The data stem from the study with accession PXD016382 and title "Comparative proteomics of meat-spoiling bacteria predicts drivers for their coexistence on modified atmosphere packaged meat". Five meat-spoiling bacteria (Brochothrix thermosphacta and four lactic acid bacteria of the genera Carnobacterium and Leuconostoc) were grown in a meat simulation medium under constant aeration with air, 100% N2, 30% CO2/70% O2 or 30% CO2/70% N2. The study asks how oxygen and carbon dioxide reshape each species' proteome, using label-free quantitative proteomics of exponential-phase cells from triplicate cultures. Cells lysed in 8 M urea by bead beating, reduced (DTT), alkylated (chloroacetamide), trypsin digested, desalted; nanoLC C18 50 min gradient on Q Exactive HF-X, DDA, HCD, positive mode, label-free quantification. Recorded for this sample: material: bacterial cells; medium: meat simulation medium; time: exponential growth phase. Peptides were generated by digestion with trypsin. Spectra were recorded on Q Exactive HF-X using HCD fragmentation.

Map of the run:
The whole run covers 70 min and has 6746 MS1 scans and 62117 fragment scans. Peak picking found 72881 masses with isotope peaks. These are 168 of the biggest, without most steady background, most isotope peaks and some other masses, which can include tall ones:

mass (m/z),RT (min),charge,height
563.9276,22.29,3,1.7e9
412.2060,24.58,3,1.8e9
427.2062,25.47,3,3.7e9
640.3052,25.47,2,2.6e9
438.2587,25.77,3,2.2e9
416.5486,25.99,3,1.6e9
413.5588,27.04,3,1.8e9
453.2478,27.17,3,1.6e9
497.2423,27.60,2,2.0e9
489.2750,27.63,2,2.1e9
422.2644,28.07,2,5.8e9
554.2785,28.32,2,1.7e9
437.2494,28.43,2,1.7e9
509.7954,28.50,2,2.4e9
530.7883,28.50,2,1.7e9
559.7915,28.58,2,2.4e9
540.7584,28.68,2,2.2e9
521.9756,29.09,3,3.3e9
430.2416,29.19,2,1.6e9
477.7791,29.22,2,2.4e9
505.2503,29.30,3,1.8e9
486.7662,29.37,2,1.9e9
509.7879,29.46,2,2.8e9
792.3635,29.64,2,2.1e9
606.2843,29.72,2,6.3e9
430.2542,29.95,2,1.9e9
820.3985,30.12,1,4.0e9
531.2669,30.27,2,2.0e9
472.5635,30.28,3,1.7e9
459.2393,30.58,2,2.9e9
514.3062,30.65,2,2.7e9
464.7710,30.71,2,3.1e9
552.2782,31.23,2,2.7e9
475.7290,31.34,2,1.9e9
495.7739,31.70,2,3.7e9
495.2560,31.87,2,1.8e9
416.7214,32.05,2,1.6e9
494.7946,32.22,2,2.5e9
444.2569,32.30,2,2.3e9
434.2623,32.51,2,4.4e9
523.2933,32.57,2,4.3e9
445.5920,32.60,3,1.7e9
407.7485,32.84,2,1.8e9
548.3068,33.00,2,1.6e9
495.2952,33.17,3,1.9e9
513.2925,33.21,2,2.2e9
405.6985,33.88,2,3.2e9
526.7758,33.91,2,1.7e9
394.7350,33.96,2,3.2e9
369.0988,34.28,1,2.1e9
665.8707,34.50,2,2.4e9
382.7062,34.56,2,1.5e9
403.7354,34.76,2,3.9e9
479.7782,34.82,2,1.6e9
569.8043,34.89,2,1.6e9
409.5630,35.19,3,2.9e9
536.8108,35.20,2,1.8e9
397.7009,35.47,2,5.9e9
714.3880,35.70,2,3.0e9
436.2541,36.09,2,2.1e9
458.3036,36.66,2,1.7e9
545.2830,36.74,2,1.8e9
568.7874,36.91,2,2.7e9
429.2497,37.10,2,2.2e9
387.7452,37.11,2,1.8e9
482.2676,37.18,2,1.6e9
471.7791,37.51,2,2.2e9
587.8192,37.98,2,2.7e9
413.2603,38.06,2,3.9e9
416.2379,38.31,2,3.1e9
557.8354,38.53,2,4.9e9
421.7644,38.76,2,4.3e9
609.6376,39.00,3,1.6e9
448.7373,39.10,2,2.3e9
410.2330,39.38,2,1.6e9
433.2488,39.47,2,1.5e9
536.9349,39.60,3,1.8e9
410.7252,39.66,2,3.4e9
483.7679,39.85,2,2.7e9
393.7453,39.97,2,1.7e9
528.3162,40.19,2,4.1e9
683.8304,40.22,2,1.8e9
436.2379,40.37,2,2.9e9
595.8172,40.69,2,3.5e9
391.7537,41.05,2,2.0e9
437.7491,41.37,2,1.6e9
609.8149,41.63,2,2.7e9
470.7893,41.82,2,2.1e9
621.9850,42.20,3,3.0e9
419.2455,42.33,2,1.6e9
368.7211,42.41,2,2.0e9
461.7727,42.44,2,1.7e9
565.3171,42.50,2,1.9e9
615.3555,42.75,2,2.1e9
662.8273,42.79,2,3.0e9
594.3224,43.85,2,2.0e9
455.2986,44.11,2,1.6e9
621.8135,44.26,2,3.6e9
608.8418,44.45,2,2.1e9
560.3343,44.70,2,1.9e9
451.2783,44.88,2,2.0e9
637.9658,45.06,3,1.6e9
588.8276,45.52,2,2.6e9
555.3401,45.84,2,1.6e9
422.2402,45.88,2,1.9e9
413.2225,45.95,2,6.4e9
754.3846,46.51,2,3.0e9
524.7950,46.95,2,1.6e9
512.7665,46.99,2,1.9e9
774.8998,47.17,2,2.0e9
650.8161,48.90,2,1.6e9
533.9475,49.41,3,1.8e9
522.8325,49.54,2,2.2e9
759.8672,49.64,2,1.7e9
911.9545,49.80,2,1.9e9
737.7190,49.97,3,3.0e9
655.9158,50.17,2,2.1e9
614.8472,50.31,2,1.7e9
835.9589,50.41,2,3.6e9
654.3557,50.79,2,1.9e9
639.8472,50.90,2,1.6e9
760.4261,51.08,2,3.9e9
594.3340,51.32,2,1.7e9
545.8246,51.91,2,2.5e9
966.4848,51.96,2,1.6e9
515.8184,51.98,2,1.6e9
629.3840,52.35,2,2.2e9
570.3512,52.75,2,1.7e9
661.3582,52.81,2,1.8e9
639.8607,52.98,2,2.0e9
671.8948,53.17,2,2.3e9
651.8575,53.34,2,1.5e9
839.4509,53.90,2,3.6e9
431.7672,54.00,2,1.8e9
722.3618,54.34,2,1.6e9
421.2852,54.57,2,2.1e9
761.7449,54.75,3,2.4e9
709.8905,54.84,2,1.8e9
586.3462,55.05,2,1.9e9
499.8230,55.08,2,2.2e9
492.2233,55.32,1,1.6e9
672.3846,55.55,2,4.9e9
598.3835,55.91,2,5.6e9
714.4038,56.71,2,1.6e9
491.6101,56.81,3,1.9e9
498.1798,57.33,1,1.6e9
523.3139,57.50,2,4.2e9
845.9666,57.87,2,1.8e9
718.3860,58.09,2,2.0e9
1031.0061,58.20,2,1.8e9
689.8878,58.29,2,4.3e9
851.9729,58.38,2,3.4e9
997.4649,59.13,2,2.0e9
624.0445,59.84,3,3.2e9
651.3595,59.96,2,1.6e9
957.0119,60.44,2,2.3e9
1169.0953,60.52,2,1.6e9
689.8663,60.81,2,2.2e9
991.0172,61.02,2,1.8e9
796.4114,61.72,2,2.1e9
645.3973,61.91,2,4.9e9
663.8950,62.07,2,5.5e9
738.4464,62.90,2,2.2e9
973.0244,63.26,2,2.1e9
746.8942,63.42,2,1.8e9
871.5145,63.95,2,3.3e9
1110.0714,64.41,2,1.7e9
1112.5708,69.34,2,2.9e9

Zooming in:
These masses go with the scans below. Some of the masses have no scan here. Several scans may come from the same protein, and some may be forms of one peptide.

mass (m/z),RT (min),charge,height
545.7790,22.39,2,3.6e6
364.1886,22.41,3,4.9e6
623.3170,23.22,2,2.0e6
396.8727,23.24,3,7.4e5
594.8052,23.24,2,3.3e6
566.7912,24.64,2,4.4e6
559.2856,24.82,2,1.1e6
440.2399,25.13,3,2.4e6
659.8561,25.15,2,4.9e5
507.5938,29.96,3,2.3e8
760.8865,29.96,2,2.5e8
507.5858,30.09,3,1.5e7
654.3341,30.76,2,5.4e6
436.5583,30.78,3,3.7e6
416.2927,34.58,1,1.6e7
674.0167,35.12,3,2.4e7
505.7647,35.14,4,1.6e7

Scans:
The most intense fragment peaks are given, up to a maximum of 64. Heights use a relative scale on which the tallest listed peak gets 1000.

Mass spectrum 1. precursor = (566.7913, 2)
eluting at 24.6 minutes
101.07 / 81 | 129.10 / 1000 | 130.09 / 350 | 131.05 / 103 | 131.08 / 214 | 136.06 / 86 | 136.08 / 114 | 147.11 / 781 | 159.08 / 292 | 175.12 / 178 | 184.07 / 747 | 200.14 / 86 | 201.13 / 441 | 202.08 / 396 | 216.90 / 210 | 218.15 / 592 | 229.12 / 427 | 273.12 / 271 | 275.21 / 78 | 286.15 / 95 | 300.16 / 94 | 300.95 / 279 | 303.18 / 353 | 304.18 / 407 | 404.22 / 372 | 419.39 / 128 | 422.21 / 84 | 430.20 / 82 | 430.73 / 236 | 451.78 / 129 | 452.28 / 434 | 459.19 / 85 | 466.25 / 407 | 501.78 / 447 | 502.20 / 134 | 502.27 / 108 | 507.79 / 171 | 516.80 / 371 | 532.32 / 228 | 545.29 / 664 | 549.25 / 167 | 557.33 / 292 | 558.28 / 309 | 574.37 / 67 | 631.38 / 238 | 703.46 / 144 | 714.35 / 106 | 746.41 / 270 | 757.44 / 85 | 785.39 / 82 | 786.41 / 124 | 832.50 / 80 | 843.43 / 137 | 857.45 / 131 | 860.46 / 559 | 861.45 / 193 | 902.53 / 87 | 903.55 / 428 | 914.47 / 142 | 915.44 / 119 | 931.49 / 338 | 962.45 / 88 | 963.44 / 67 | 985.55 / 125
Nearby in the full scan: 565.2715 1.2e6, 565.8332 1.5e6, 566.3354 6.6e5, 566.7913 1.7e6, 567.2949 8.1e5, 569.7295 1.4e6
Matches:
  [+43.0058]-SAANDVKGEAK | very likely
Source protein: General stress protein (CKN69_12840, A0A5F0MDC3)
What each peak is:
  129.10 y1-H2O+
  147.11 y1+
  184.07 b2-H2O+
  218.15 y2+
  860.46 y8+
  501.78 y10++
  201.13 y2-NH3+
  466.25 y9++
  202.08 b2+
  404.22 y4+
  130.09 y1-NH3+
  931.49 y9+
  558.28 prec-NH3++
  273.12 b3+
  746.41 y7+
  631.38 y6+
  430.73 y8++
  532.32 y5+
  914.47 y9-NH3+
  843.43 y8-NH3+
  502.20 b5+
  131.05 b1+
  200.14 y2-H2O+

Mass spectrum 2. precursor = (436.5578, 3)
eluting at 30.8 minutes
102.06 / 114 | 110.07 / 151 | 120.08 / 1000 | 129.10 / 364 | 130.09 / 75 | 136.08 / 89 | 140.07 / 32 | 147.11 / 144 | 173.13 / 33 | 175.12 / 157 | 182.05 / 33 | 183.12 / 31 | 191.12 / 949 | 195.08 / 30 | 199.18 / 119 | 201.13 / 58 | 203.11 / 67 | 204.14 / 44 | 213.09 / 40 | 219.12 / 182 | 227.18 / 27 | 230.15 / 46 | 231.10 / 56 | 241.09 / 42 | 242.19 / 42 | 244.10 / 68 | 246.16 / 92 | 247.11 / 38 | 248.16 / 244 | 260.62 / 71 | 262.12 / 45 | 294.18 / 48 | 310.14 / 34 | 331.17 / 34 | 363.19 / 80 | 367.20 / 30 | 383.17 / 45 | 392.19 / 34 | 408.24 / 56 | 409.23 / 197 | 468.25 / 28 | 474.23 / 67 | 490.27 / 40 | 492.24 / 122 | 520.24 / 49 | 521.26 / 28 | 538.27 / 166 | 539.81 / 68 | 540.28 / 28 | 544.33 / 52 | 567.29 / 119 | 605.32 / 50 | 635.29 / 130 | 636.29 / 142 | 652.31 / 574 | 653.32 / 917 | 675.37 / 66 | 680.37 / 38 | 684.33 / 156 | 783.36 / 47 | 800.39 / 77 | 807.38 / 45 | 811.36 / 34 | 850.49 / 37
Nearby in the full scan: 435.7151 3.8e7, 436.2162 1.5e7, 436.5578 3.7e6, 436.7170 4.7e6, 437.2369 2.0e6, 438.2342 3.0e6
Matches:
  EELKSDLEDTK selected as M+1 | near certain
Source protein: General stress protein (CKN69_12840, A0A5F0MDC3)
What each peak is:
  129.10 y1-H2O+
  248.16 y2+
  684.33 b6-H2O+
  147.11 y1+
  492.24 y4+
  102.06 a1+
  363.19 y3+
  130.09 y1-NH3+
  474.23 y4-H2O+
  231.10 a2+
  605.32 y5+
  230.15 y2-H2O+
  807.38 y7+
  241.09 b2-H2O+
  468.25 y8++

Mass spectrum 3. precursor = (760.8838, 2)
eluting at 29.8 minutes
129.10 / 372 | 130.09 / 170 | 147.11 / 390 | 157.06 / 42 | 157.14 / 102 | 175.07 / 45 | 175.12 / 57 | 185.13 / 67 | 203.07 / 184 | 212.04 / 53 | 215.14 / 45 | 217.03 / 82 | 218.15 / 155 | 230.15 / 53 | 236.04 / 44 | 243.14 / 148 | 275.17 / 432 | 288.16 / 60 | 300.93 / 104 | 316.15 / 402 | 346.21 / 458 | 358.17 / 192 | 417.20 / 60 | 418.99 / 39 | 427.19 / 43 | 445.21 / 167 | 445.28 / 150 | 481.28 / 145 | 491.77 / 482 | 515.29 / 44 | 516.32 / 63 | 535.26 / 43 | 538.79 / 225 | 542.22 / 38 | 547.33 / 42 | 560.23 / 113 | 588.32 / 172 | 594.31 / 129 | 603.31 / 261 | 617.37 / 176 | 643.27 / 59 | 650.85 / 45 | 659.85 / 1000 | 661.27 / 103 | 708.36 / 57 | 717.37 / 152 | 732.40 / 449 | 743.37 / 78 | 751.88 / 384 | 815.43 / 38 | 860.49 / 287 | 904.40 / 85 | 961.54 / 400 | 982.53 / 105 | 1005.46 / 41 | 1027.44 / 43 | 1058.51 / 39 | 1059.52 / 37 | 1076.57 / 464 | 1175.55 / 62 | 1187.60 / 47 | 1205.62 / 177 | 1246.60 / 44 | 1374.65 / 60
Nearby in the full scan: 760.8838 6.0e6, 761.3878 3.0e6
Matches:
  SDLEDTKDTAVAGAK | near certain
Source protein: General stress protein (CKN69_12840, A0A5F0MDC3)
What each peak is:
  659.85 y13++
  1076.57 y11+
  346.21 y4+
  732.40 y8+
  275.17 y3+
  316.15 b3+
  961.54 y10+
  147.11 y1+
  751.88 prec-H2O++
  129.10 y1-H2O+
  860.49 y9+
  603.31 y12++
  538.79 y11++
  358.17 int(DLE)
  203.07 b2+
  1205.62 y12+
  617.37 y7+
  130.09 y1-NH3+
  218.15 y2+
  717.37 y14++
  445.28 y5+
  243.14 int(LE)
  481.28 y10++
  594.31 y12-H2O++
  560.23 b5+
  661.27 b6+
  904.40 b8+
  516.32 y6+
  1175.55 b11+
  1374.65 b14+
  288.16 a3+
  643.27 b6-H2O+
  708.36 y14-H2O++
  230.15 int(TK)
  1187.60 y12-H2O+
  215.14 int(LE-CO)
  175.07 a2+
  650.85 y13-H2O++
  1246.60 b12+
  427.19 b4-H2O+
  1005.46 b9+
  542.22 b5-H2O+

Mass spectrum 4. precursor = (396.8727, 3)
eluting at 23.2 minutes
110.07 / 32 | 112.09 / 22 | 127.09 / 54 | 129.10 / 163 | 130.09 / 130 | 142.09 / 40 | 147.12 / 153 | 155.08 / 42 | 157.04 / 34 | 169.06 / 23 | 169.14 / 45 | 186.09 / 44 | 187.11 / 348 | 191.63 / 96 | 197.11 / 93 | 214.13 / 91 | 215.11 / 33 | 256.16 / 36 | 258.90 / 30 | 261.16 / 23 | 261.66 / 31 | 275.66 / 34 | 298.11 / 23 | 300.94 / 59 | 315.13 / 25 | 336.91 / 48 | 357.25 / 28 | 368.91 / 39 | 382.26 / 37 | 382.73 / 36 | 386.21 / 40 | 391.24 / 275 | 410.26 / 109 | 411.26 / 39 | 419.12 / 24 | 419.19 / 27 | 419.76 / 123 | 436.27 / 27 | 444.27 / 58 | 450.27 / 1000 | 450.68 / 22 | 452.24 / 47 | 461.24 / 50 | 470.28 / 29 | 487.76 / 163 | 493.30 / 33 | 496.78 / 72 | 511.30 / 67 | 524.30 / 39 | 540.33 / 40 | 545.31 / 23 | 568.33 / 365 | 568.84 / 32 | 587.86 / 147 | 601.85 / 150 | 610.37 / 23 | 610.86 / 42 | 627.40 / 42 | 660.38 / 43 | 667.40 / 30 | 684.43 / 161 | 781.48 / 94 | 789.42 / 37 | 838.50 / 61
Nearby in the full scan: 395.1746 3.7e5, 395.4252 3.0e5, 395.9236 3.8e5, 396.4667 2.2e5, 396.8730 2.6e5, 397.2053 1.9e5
Matches:
  DVANEAKDQAK | near certain
Source protein: General stress protein (CKN69_12840, A0A5F0MDC3)
What each peak is:
  187.11 a2+
  129.10 y1-H2O+
  487.76 y9++
  147.12 y1+
  130.09 y1-NH3+
  461.24 y4+
  452.24 y8++
  660.38 y6+
  386.21 y7-H2O++
  789.42 y7+
  215.11 b2+

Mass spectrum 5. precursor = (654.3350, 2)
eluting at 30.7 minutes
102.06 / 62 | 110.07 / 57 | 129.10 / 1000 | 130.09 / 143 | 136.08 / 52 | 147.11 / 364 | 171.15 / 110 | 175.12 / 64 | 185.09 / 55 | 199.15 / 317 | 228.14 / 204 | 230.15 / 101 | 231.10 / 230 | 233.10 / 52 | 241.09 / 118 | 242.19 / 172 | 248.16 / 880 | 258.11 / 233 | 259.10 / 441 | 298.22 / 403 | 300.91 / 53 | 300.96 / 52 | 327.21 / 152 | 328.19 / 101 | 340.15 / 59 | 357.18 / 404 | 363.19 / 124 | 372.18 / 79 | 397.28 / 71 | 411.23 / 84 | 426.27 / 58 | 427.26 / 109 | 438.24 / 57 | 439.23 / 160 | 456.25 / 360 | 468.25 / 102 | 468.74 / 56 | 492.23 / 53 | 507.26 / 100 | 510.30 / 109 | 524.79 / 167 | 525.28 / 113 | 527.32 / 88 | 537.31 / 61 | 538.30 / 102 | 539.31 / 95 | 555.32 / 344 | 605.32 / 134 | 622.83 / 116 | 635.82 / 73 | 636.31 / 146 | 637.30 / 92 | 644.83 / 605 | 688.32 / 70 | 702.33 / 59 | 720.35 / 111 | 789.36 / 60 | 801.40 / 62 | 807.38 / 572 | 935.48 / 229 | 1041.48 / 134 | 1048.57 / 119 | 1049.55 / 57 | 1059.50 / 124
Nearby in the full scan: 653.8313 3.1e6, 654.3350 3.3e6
Matches:
  EELKSDLEDTK selected as M+1 | near certain
Source protein: General stress protein (CKN69_12840, A0A5F0MDC3)
What each peak is:
  129.10 y1-H2O+
  248.16 y2+
  644.83 prec-H2O++
  807.38 y7+
  259.10 b2+
  147.11 y1+
  231.10 a2+
  935.48 y8+
  242.19 int(LK)
  524.79 y9++
  130.09 y1-NH3+
  1041.48 b9-H2O+
  605.32 y5+
  363.19 y3+
  1059.50 b9+
  1048.57 y9+
  241.09 b2-H2O+
  720.35 y6+
  468.25 y8++
  230.15 y2-H2O+
  372.18 b3+
  102.06 a1+
  789.36 y7-H2O+
  702.33 b6+
  492.23 y4+

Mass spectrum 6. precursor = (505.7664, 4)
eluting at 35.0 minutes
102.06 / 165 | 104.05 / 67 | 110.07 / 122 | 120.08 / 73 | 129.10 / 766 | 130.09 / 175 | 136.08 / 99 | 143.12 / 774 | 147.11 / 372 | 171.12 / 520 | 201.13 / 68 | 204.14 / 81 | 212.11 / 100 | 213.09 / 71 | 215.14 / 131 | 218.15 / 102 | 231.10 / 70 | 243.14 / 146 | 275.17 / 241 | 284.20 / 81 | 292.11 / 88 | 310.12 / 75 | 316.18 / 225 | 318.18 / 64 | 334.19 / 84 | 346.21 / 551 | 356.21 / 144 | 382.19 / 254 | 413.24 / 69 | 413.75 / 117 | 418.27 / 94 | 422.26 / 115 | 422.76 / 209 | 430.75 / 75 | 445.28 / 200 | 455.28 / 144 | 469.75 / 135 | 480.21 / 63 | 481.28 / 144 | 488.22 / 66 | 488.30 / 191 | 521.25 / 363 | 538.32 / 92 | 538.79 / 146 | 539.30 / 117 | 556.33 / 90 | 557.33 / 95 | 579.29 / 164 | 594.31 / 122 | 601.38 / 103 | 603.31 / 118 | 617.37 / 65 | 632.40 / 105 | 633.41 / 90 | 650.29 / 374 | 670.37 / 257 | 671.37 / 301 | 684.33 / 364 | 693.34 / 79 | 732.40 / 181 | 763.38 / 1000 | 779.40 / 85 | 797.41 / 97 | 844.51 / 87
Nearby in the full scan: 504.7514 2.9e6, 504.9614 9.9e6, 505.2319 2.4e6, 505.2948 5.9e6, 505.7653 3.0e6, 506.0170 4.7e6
Against scan 3, this peptide measures about 499.28 Da heavier. Recurring here: that scan's y3+, y4+, y5+, y7+, y8+, y10++, y11++ and y12++.
Matches:
  EELKSDLEDTKDTAVAGAK | near certain
Source protein: General stress protein (CKN69_12840, A0A5F0MDC3)
What each peak is:
  129.10 y1-H2O+
  346.21 y4+
  147.11 y1+
  684.33 b6-H2O+
  521.25 b9-H2O++
  275.17 y3+
  445.28 y5+
  732.40 y8+
  130.09 y1-NH3+
  102.06 a1+
  538.79 y11++
  481.28 y10++
  594.31 y12-H2O++
  603.31 y12++
  218.15 y2+
  797.41 b7-H2O+
  693.34 b12-H2O++
  430.75 y9++
  231.10 a2+
  201.13 y2-NH3+
  617.37 y7+
Further peaks fit a co-eluting peptide: RQAVTNPNTIASIK [z=3] - b3+ 356.21, y4+ 418.27, b5+ 556.33, b6+ 670.37

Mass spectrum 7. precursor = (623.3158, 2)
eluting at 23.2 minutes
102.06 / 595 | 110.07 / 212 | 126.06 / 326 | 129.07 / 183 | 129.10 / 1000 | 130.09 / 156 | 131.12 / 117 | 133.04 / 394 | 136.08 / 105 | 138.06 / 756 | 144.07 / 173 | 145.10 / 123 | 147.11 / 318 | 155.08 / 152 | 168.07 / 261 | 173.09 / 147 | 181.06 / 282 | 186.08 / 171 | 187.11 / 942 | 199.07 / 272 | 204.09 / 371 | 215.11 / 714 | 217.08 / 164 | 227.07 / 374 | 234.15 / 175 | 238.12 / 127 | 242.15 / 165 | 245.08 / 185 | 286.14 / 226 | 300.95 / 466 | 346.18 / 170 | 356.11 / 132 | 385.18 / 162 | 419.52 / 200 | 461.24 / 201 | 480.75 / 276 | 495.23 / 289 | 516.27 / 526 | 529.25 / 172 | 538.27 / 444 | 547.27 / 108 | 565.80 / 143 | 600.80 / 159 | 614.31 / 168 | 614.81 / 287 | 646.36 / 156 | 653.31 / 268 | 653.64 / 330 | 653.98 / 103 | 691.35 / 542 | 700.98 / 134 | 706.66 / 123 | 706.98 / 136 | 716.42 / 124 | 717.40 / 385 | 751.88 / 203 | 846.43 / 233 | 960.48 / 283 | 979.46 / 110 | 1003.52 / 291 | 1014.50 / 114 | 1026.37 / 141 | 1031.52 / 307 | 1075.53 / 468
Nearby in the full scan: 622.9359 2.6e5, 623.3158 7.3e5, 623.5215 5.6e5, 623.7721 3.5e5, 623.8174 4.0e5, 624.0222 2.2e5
Relative to scan 4, this peptide measures about 57.02 Da heavier. Shared peaks include scan 4's b2+, y1+ and y4+. Moved by the same mass, divided by the ion's charge: scan 4's y6+ to 717.40, y7+ to 846.43, y8++ to 480.75, y9++ to 516.27.
Matches:
  DVANEAK[+57.0215]DQAK | likely
Source protein: General stress protein (CKN69_12840, A0A5F0MDC3), if the peptide is right
What each peak is:
  129.10 y1-H2O+
  187.11 a2+
  215.11 b2+
  102.06 imm E
  516.27 y9++
  717.40 y6+
  147.11 y1+
  1031.52 y9+
  614.81 prec-NH3++
  960.48 y8+
  480.75 y8++
  846.43 y7+
  286.14 b3+
  461.24 y4+
  614.31 prec-H2O++
  130.09 y1-NH3+
  646.36 y5+
  565.80 y10++
  1014.50 y9-NH3+

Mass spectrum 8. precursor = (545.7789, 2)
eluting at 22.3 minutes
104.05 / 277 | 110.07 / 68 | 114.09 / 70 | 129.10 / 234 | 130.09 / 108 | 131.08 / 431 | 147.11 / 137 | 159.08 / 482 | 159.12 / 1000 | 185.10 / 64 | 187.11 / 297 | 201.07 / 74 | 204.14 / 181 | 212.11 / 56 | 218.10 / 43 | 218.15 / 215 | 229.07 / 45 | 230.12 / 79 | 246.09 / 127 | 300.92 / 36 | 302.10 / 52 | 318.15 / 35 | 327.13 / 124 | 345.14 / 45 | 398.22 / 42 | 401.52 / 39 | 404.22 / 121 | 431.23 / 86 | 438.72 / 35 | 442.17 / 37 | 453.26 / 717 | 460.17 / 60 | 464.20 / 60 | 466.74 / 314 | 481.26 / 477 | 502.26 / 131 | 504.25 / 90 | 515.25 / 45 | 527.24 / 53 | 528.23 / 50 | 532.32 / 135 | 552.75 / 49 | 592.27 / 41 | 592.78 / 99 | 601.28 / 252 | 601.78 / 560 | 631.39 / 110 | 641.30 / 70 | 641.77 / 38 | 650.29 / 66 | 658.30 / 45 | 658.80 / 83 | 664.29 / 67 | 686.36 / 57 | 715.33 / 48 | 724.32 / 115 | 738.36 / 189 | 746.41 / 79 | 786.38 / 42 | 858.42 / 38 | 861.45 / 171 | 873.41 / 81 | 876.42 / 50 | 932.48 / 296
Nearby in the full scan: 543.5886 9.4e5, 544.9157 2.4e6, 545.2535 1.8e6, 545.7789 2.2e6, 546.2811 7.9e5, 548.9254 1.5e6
Compared with scan 1, the neutral mass is about 42.02 Da lighter. The peaks in common include scan 1's y1+, y2+, y4+, y5+, y6+ and y7+. Moved by the same mass: scan 1's b5+ to 460.17.
Matches:
  SAAN[+0.9840]DVKGEAK | near certain
Source protein: General stress protein (CKN69_12840, A0A5F0MDC3)
What each peak is:
  159.08 b2+
  131.08 a2+
  466.74 y9++
  932.48 y9+
  129.10 y1-H2O+
  218.15 y2+
  861.45 y8+
  147.11 y1+
  532.32 y5+
  502.26 y10++
  327.13 b4-H2O+
  404.22 y4+
  631.39 y6+
  130.09 y1-NH3+
  431.23 y8++
  873.41 b9+
  230.12 b3+
  746.41 y7+
  460.17 b5+
  212.11 b3-H2O+
  302.10 int(AN[+0.9840]D)
  345.14 b4+

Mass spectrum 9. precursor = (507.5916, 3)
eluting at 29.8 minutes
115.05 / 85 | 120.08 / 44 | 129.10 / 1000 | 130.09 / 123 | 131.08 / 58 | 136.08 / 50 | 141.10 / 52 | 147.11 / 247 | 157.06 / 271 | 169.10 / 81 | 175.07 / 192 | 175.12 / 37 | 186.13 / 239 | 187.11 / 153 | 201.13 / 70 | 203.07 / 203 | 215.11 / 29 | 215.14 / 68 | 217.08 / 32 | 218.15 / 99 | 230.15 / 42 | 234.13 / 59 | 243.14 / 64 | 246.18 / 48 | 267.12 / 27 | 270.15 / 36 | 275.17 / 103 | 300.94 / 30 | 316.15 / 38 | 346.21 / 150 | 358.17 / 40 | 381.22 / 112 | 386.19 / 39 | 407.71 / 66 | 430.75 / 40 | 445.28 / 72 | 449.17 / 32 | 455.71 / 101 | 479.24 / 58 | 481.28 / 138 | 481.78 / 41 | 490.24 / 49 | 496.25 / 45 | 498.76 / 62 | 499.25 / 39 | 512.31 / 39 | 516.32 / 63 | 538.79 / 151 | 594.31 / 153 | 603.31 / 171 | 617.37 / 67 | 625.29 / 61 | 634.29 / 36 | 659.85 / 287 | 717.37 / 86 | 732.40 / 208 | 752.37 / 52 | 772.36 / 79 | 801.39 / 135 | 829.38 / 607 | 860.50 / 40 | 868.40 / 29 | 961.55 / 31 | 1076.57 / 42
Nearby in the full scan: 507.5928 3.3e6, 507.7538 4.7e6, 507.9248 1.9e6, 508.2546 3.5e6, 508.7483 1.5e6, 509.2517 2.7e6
Same neutral mass as scan 3, at another charge and at about the same time. Recurring here: that scan's y9+, y10+, y10++, y11+, y11++, y12++, y13++ and y14++.
Matches:
  SDLEDTKDTAVAGAK | near certain
Source protein: General stress protein (CKN69_12840, A0A5F0MDC3)
What each peak is:
  129.10 y1-H2O+
  659.85 y13++
  147.11 y1+
  732.40 y8+
  203.07 b2+
  175.07 a2+
  603.31 y12++
  594.31 y12-H2O++
  538.79 y11++
  346.21 y4+
  481.28 y10++
  130.09 y1-NH3+
  275.17 y3+
  218.15 y2+
  717.37 y14++
  445.28 y5+
  201.13 y2-NH3+
  617.37 y7+
  516.32 y6+
  1076.57 y11+
  358.17 int(DLE)
  860.50 y9+
  430.75 y9++
  316.15 b3+
  961.55 y10+

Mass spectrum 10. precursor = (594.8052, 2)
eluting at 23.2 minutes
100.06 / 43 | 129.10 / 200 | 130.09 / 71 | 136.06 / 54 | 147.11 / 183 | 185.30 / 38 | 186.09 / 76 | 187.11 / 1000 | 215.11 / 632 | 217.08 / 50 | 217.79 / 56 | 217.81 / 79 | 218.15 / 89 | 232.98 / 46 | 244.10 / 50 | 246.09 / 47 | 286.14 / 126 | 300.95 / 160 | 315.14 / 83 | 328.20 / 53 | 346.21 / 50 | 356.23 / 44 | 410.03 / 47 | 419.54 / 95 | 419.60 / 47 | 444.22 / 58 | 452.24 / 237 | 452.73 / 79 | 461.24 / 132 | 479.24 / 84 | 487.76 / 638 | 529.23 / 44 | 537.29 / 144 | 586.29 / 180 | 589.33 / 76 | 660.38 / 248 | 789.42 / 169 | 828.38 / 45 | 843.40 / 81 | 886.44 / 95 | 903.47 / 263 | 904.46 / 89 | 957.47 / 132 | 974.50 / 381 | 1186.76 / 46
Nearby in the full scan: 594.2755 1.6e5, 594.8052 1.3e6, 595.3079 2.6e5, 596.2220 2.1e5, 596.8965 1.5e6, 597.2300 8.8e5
The same neutral mass as scan 4, at another charge and at about the same time. Shared peaks include that scan's b2+, y1+, y4+, y6+, y7+, y8++ and y9++.
Matches:
  DVANEAKDQAK | near certain
Source protein: General stress protein (CKN69_12840, A0A5F0MDC3)
What each peak is:
  187.11 a2+
  487.76 y9++
  215.11 b2+
  974.50 y9+
  903.47 y8+
  660.38 y6+
  452.24 y8++
  129.10 y1-H2O+
  147.11 y1+
  586.29 prec-NH3++
  789.42 y7+
  537.29 y10++
  461.24 y4+
  957.47 y9-NH3+
  286.14 b3+
  886.44 y8-NH3+
  218.15 y2+
  479.24 y9-NH3++
  315.14 int(ANE)
  843.40 b8+
  186.09 int(AN)
  589.33 y5+
  130.09 y1-NH3+
  328.20 y3-H2O+
  244.10 int(NE)
  346.21 y3+
  529.23 b5+

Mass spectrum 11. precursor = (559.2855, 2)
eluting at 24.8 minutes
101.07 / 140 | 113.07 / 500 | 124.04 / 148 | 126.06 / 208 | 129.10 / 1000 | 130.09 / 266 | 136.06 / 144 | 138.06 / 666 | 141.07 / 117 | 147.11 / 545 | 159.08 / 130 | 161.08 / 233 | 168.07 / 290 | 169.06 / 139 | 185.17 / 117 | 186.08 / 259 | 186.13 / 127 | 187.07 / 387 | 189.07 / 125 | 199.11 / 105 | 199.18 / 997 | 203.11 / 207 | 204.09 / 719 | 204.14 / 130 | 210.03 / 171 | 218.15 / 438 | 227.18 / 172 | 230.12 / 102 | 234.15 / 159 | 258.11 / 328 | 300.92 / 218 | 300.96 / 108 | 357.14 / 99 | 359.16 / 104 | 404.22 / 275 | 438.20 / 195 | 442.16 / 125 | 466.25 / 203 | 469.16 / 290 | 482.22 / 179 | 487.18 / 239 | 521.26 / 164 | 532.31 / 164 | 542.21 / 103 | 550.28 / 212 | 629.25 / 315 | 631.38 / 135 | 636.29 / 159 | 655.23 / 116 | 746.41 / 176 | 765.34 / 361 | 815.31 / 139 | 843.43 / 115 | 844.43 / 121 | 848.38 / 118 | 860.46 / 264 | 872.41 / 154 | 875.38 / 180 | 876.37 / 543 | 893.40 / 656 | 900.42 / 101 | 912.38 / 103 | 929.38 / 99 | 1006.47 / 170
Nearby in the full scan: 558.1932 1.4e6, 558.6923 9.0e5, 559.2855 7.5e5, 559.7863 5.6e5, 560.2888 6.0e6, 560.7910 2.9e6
Against scan 1, the neutral mass is about 15.01 Da lighter. Shared peaks include scan 1's y1+, y2+, y4+, y5+, y6+, y7+, y8+ and y9++. Shifted by that mass: scan 1's b2+ to 187.07, b3+ to 258.11, b5+ to 487.18.
Matches:
  [+27.9949]-SAANDVKGEAK | very likely
Source protein: General stress protein (CKN69_12840, A0A5F0MDC3)
What each peak is:
  129.10 y1-H2O+
  147.11 y1+
  218.15 y2+
  187.07 b2+
  258.11 b3+
  404.22 y4+
  130.09 y1-NH3+
  860.46 y8+
  487.18 b5+
  550.28 prec-H2O++
  466.25 y9++
  746.41 y7+
  532.31 y5+
  169.06 b2-H2O+
  631.38 y6+
  159.08 a2+
  844.43 y8-NH3+ M+1
  843.43 y8-NH3+
  230.12 a3+
  900.42 b9+

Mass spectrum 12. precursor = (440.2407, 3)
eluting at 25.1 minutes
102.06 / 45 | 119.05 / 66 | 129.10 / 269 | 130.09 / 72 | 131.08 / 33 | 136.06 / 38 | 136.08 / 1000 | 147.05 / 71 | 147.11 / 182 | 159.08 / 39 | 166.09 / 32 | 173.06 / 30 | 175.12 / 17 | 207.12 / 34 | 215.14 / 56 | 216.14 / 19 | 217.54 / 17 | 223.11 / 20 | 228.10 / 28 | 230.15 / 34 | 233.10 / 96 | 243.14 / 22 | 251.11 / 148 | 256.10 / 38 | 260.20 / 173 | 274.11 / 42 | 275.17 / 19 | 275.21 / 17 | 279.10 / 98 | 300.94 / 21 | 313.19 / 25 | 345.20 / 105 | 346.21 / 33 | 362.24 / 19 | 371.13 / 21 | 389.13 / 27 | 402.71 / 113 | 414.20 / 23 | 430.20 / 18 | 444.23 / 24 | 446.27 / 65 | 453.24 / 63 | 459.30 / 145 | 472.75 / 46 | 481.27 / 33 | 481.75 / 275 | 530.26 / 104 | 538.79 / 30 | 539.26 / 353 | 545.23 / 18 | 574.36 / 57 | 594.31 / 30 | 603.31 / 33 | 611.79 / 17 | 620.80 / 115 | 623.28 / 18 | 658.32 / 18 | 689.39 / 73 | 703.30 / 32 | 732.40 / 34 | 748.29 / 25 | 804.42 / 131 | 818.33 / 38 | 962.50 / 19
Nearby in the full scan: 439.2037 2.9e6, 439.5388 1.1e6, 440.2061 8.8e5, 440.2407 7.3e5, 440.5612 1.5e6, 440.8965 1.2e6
Against scan 9, the neutral mass is about 202.05 Da lighter. Shared peaks include that scan's y1+, y3+, y4+, y8+, y10++, y11++ and y12++.
Matches:
  LEDTKDTAVAGAK | very likely
Source protein: General stress protein (CKN69_12840, A0A5F0MDC3)
What each peak is:
  129.10 y1-H2O+
  147.11 y1+
  130.09 y1-NH3+
  215.14 a2+
  102.06 imm E
  732.40 y8+
  603.31 y12++
  346.21 y4+
  481.27 y10++
  594.31 y12-H2O++
  538.79 y11++
  243.14 b2+
  275.17 y3+

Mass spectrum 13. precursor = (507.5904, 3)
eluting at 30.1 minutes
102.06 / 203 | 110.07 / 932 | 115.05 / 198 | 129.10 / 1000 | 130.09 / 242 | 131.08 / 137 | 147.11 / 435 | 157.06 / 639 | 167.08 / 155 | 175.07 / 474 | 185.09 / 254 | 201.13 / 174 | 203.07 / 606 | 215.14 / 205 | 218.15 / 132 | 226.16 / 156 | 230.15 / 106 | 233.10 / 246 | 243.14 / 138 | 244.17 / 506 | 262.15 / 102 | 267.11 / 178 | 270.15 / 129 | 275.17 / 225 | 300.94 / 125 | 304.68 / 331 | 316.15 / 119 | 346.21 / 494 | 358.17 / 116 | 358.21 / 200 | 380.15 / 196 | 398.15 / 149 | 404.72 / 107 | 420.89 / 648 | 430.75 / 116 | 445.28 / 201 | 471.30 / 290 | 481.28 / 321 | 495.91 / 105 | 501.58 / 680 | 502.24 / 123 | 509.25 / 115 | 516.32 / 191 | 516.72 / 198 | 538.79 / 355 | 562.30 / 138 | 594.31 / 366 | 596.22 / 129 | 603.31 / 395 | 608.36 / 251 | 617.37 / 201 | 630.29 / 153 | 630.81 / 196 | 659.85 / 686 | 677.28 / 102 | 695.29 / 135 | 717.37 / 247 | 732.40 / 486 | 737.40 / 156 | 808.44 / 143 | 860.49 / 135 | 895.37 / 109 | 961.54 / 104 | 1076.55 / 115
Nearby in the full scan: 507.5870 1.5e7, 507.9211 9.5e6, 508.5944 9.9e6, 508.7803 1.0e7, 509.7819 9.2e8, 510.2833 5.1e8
Same precursor as scan 9 and at about the same time. Shared peaks include scan 9's y9+, y9++, y10+, y10++, y11++, y12++, y13++ and y14++.
Matches:
  SDLEDTKDTAVAGAK | very likely
Source protein: General stress protein (CKN69_12840, A0A5F0MDC3)
What each peak is:
  129.10 y1-H2O+
  659.85 y13++
  203.07 b2+
  346.21 y4+
  732.40 y8+
  175.07 a2+
  147.11 y1+
  603.31 y12++
  594.31 y12-H2O++
  538.79 y11++
  481.28 y10++
  717.37 y14++
  130.09 y1-NH3+
  275.17 y3+
  215.14 int(LE-CO)
  102.06 imm E
  617.37 y7+
  445.28 y5+
  516.32 y6+
  201.13 y2-NH3+
  243.14 int(LE)
  860.49 y9+
  218.15 y2+
  316.15 b3+
  430.75 y9++
  358.17 int(DLE)
  230.15 int(TK)
  961.54 y10+

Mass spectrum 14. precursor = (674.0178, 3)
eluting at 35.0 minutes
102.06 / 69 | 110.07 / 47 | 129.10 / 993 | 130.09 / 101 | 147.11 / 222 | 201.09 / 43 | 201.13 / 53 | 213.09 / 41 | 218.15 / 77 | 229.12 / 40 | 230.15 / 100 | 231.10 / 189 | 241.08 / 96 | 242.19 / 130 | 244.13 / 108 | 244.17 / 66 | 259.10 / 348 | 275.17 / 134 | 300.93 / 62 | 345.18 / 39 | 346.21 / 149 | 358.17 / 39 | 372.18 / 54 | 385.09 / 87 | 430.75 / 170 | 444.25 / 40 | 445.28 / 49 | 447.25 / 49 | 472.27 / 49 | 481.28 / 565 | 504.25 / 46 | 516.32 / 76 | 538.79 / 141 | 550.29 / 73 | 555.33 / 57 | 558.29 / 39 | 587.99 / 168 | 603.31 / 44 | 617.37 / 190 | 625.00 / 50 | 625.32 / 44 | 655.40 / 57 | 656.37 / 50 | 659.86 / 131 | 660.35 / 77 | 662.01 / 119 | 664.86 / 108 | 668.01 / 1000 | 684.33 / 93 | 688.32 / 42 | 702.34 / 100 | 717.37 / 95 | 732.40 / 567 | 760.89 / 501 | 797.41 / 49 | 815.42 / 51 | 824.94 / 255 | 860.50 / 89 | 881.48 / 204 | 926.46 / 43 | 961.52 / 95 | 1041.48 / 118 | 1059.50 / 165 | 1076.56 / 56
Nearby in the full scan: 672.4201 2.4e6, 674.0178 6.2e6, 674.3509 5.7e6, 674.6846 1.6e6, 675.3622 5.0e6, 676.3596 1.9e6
Same neutral mass as scan 6, at another charge and at about the same time. The peaks in common include scan 6's y4+, y5+, y7+, y8+, y9++, y10++, y11++ and y12++.
Matches:
  EELKSDLEDTKDTAVAGAK | near certain
Source protein: General stress protein (CKN69_12840, A0A5F0MDC3)
What each peak is:
  668.01 prec-H2O+++
  129.10 y1-H2O+
  732.40 y8+
  481.28 y10++
  760.89 y15++
  259.10 b2+
  824.94 y16++
  147.11 y1+
  881.48 y17++
  617.37 y7+
  231.10 a2+
  430.75 y9++
  587.99 y17+++
  1059.50 b9+
  346.21 y4+
  538.79 y11++
  275.17 y3+
  659.86 y13++
  242.19 int(LK)
  1041.48 b9-H2O+
  244.13 int(KD)
  130.09 y1-NH3+
  702.34 b6+
  230.15 int(TK)
  241.08 b2-H2O+
  717.37 y14++
  684.33 b6-H2O+
  860.50 y9+
  218.15 y2+
  516.32 y6+
  550.29 y16+++
  102.06 a1+
  1076.56 y11+
  372.18 b3+
  201.13 y2-NH3+
  815.42 b7+
  797.41 b7-H2O+
  445.28 y5+
  472.27 y10-H2O++
  603.31 y12++
  926.46 b8-H2O+
  229.12 int(DL)
  444.25 int(LKSD)
  358.17 int(DLE)
  345.18 int(DTK)

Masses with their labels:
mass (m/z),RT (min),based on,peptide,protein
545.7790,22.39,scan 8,SAAN[+0.9840]DVKGEAK,General stress protein (A0A5F0MDC3)
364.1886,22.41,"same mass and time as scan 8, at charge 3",SAAN[+0.9840]DVKGEAK,General stress protein (A0A5F0MDC3)
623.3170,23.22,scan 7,DVANEAK[+57.0215]DQAK (uncertain),"General stress protein (A0A5F0MDC3), if the peptide is right"
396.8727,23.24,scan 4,DVANEAKDQAK,General stress protein (A0A5F0MDC3)
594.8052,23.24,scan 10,DVANEAKDQAK,General stress protein (A0A5F0MDC3)
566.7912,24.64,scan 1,[+43.0058]-SAANDVKGEAK,General stress protein (A0A5F0MDC3)
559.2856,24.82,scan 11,[+27.9949]-SAANDVKGEAK,General stress protein (A0A5F0MDC3)
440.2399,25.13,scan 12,LEDTKDTAVAGAK,General stress protein (A0A5F0MDC3)
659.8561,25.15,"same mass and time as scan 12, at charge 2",LEDTKDTAVAGAK,General stress protein (A0A5F0MDC3)
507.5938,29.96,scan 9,SDLEDTKDTAVAGAK,General stress protein (A0A5F0MDC3)
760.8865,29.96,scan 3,SDLEDTKDTAVAGAK,General stress protein (A0A5F0MDC3)
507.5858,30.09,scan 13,SDLEDTKDTAVAGAK,General stress protein (A0A5F0MDC3)
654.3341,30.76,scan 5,EELKSDLEDTK selected as M+1,General stress protein (A0A5F0MDC3)
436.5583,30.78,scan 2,EELKSDLEDTK selected as M+1,General stress protein (A0A5F0MDC3)
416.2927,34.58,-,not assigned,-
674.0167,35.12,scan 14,EELKSDLEDTKDTAVAGAK,General stress protein (A0A5F0MDC3)
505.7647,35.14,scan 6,EELKSDLEDTKDTAVAGAK,General stress protein (A0A5F0MDC3)

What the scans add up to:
- Scans 1, 2, 3, 4, 5, 6, 8, 9, 10, 11, 12, 13 and 14: 6 peptides of General stress protein (CKN69_12840, A0A5F0MDC3). These scans cover residues 111-129, 137-147 and 159-169 of its 184 residues. Scan 7 may belong here too.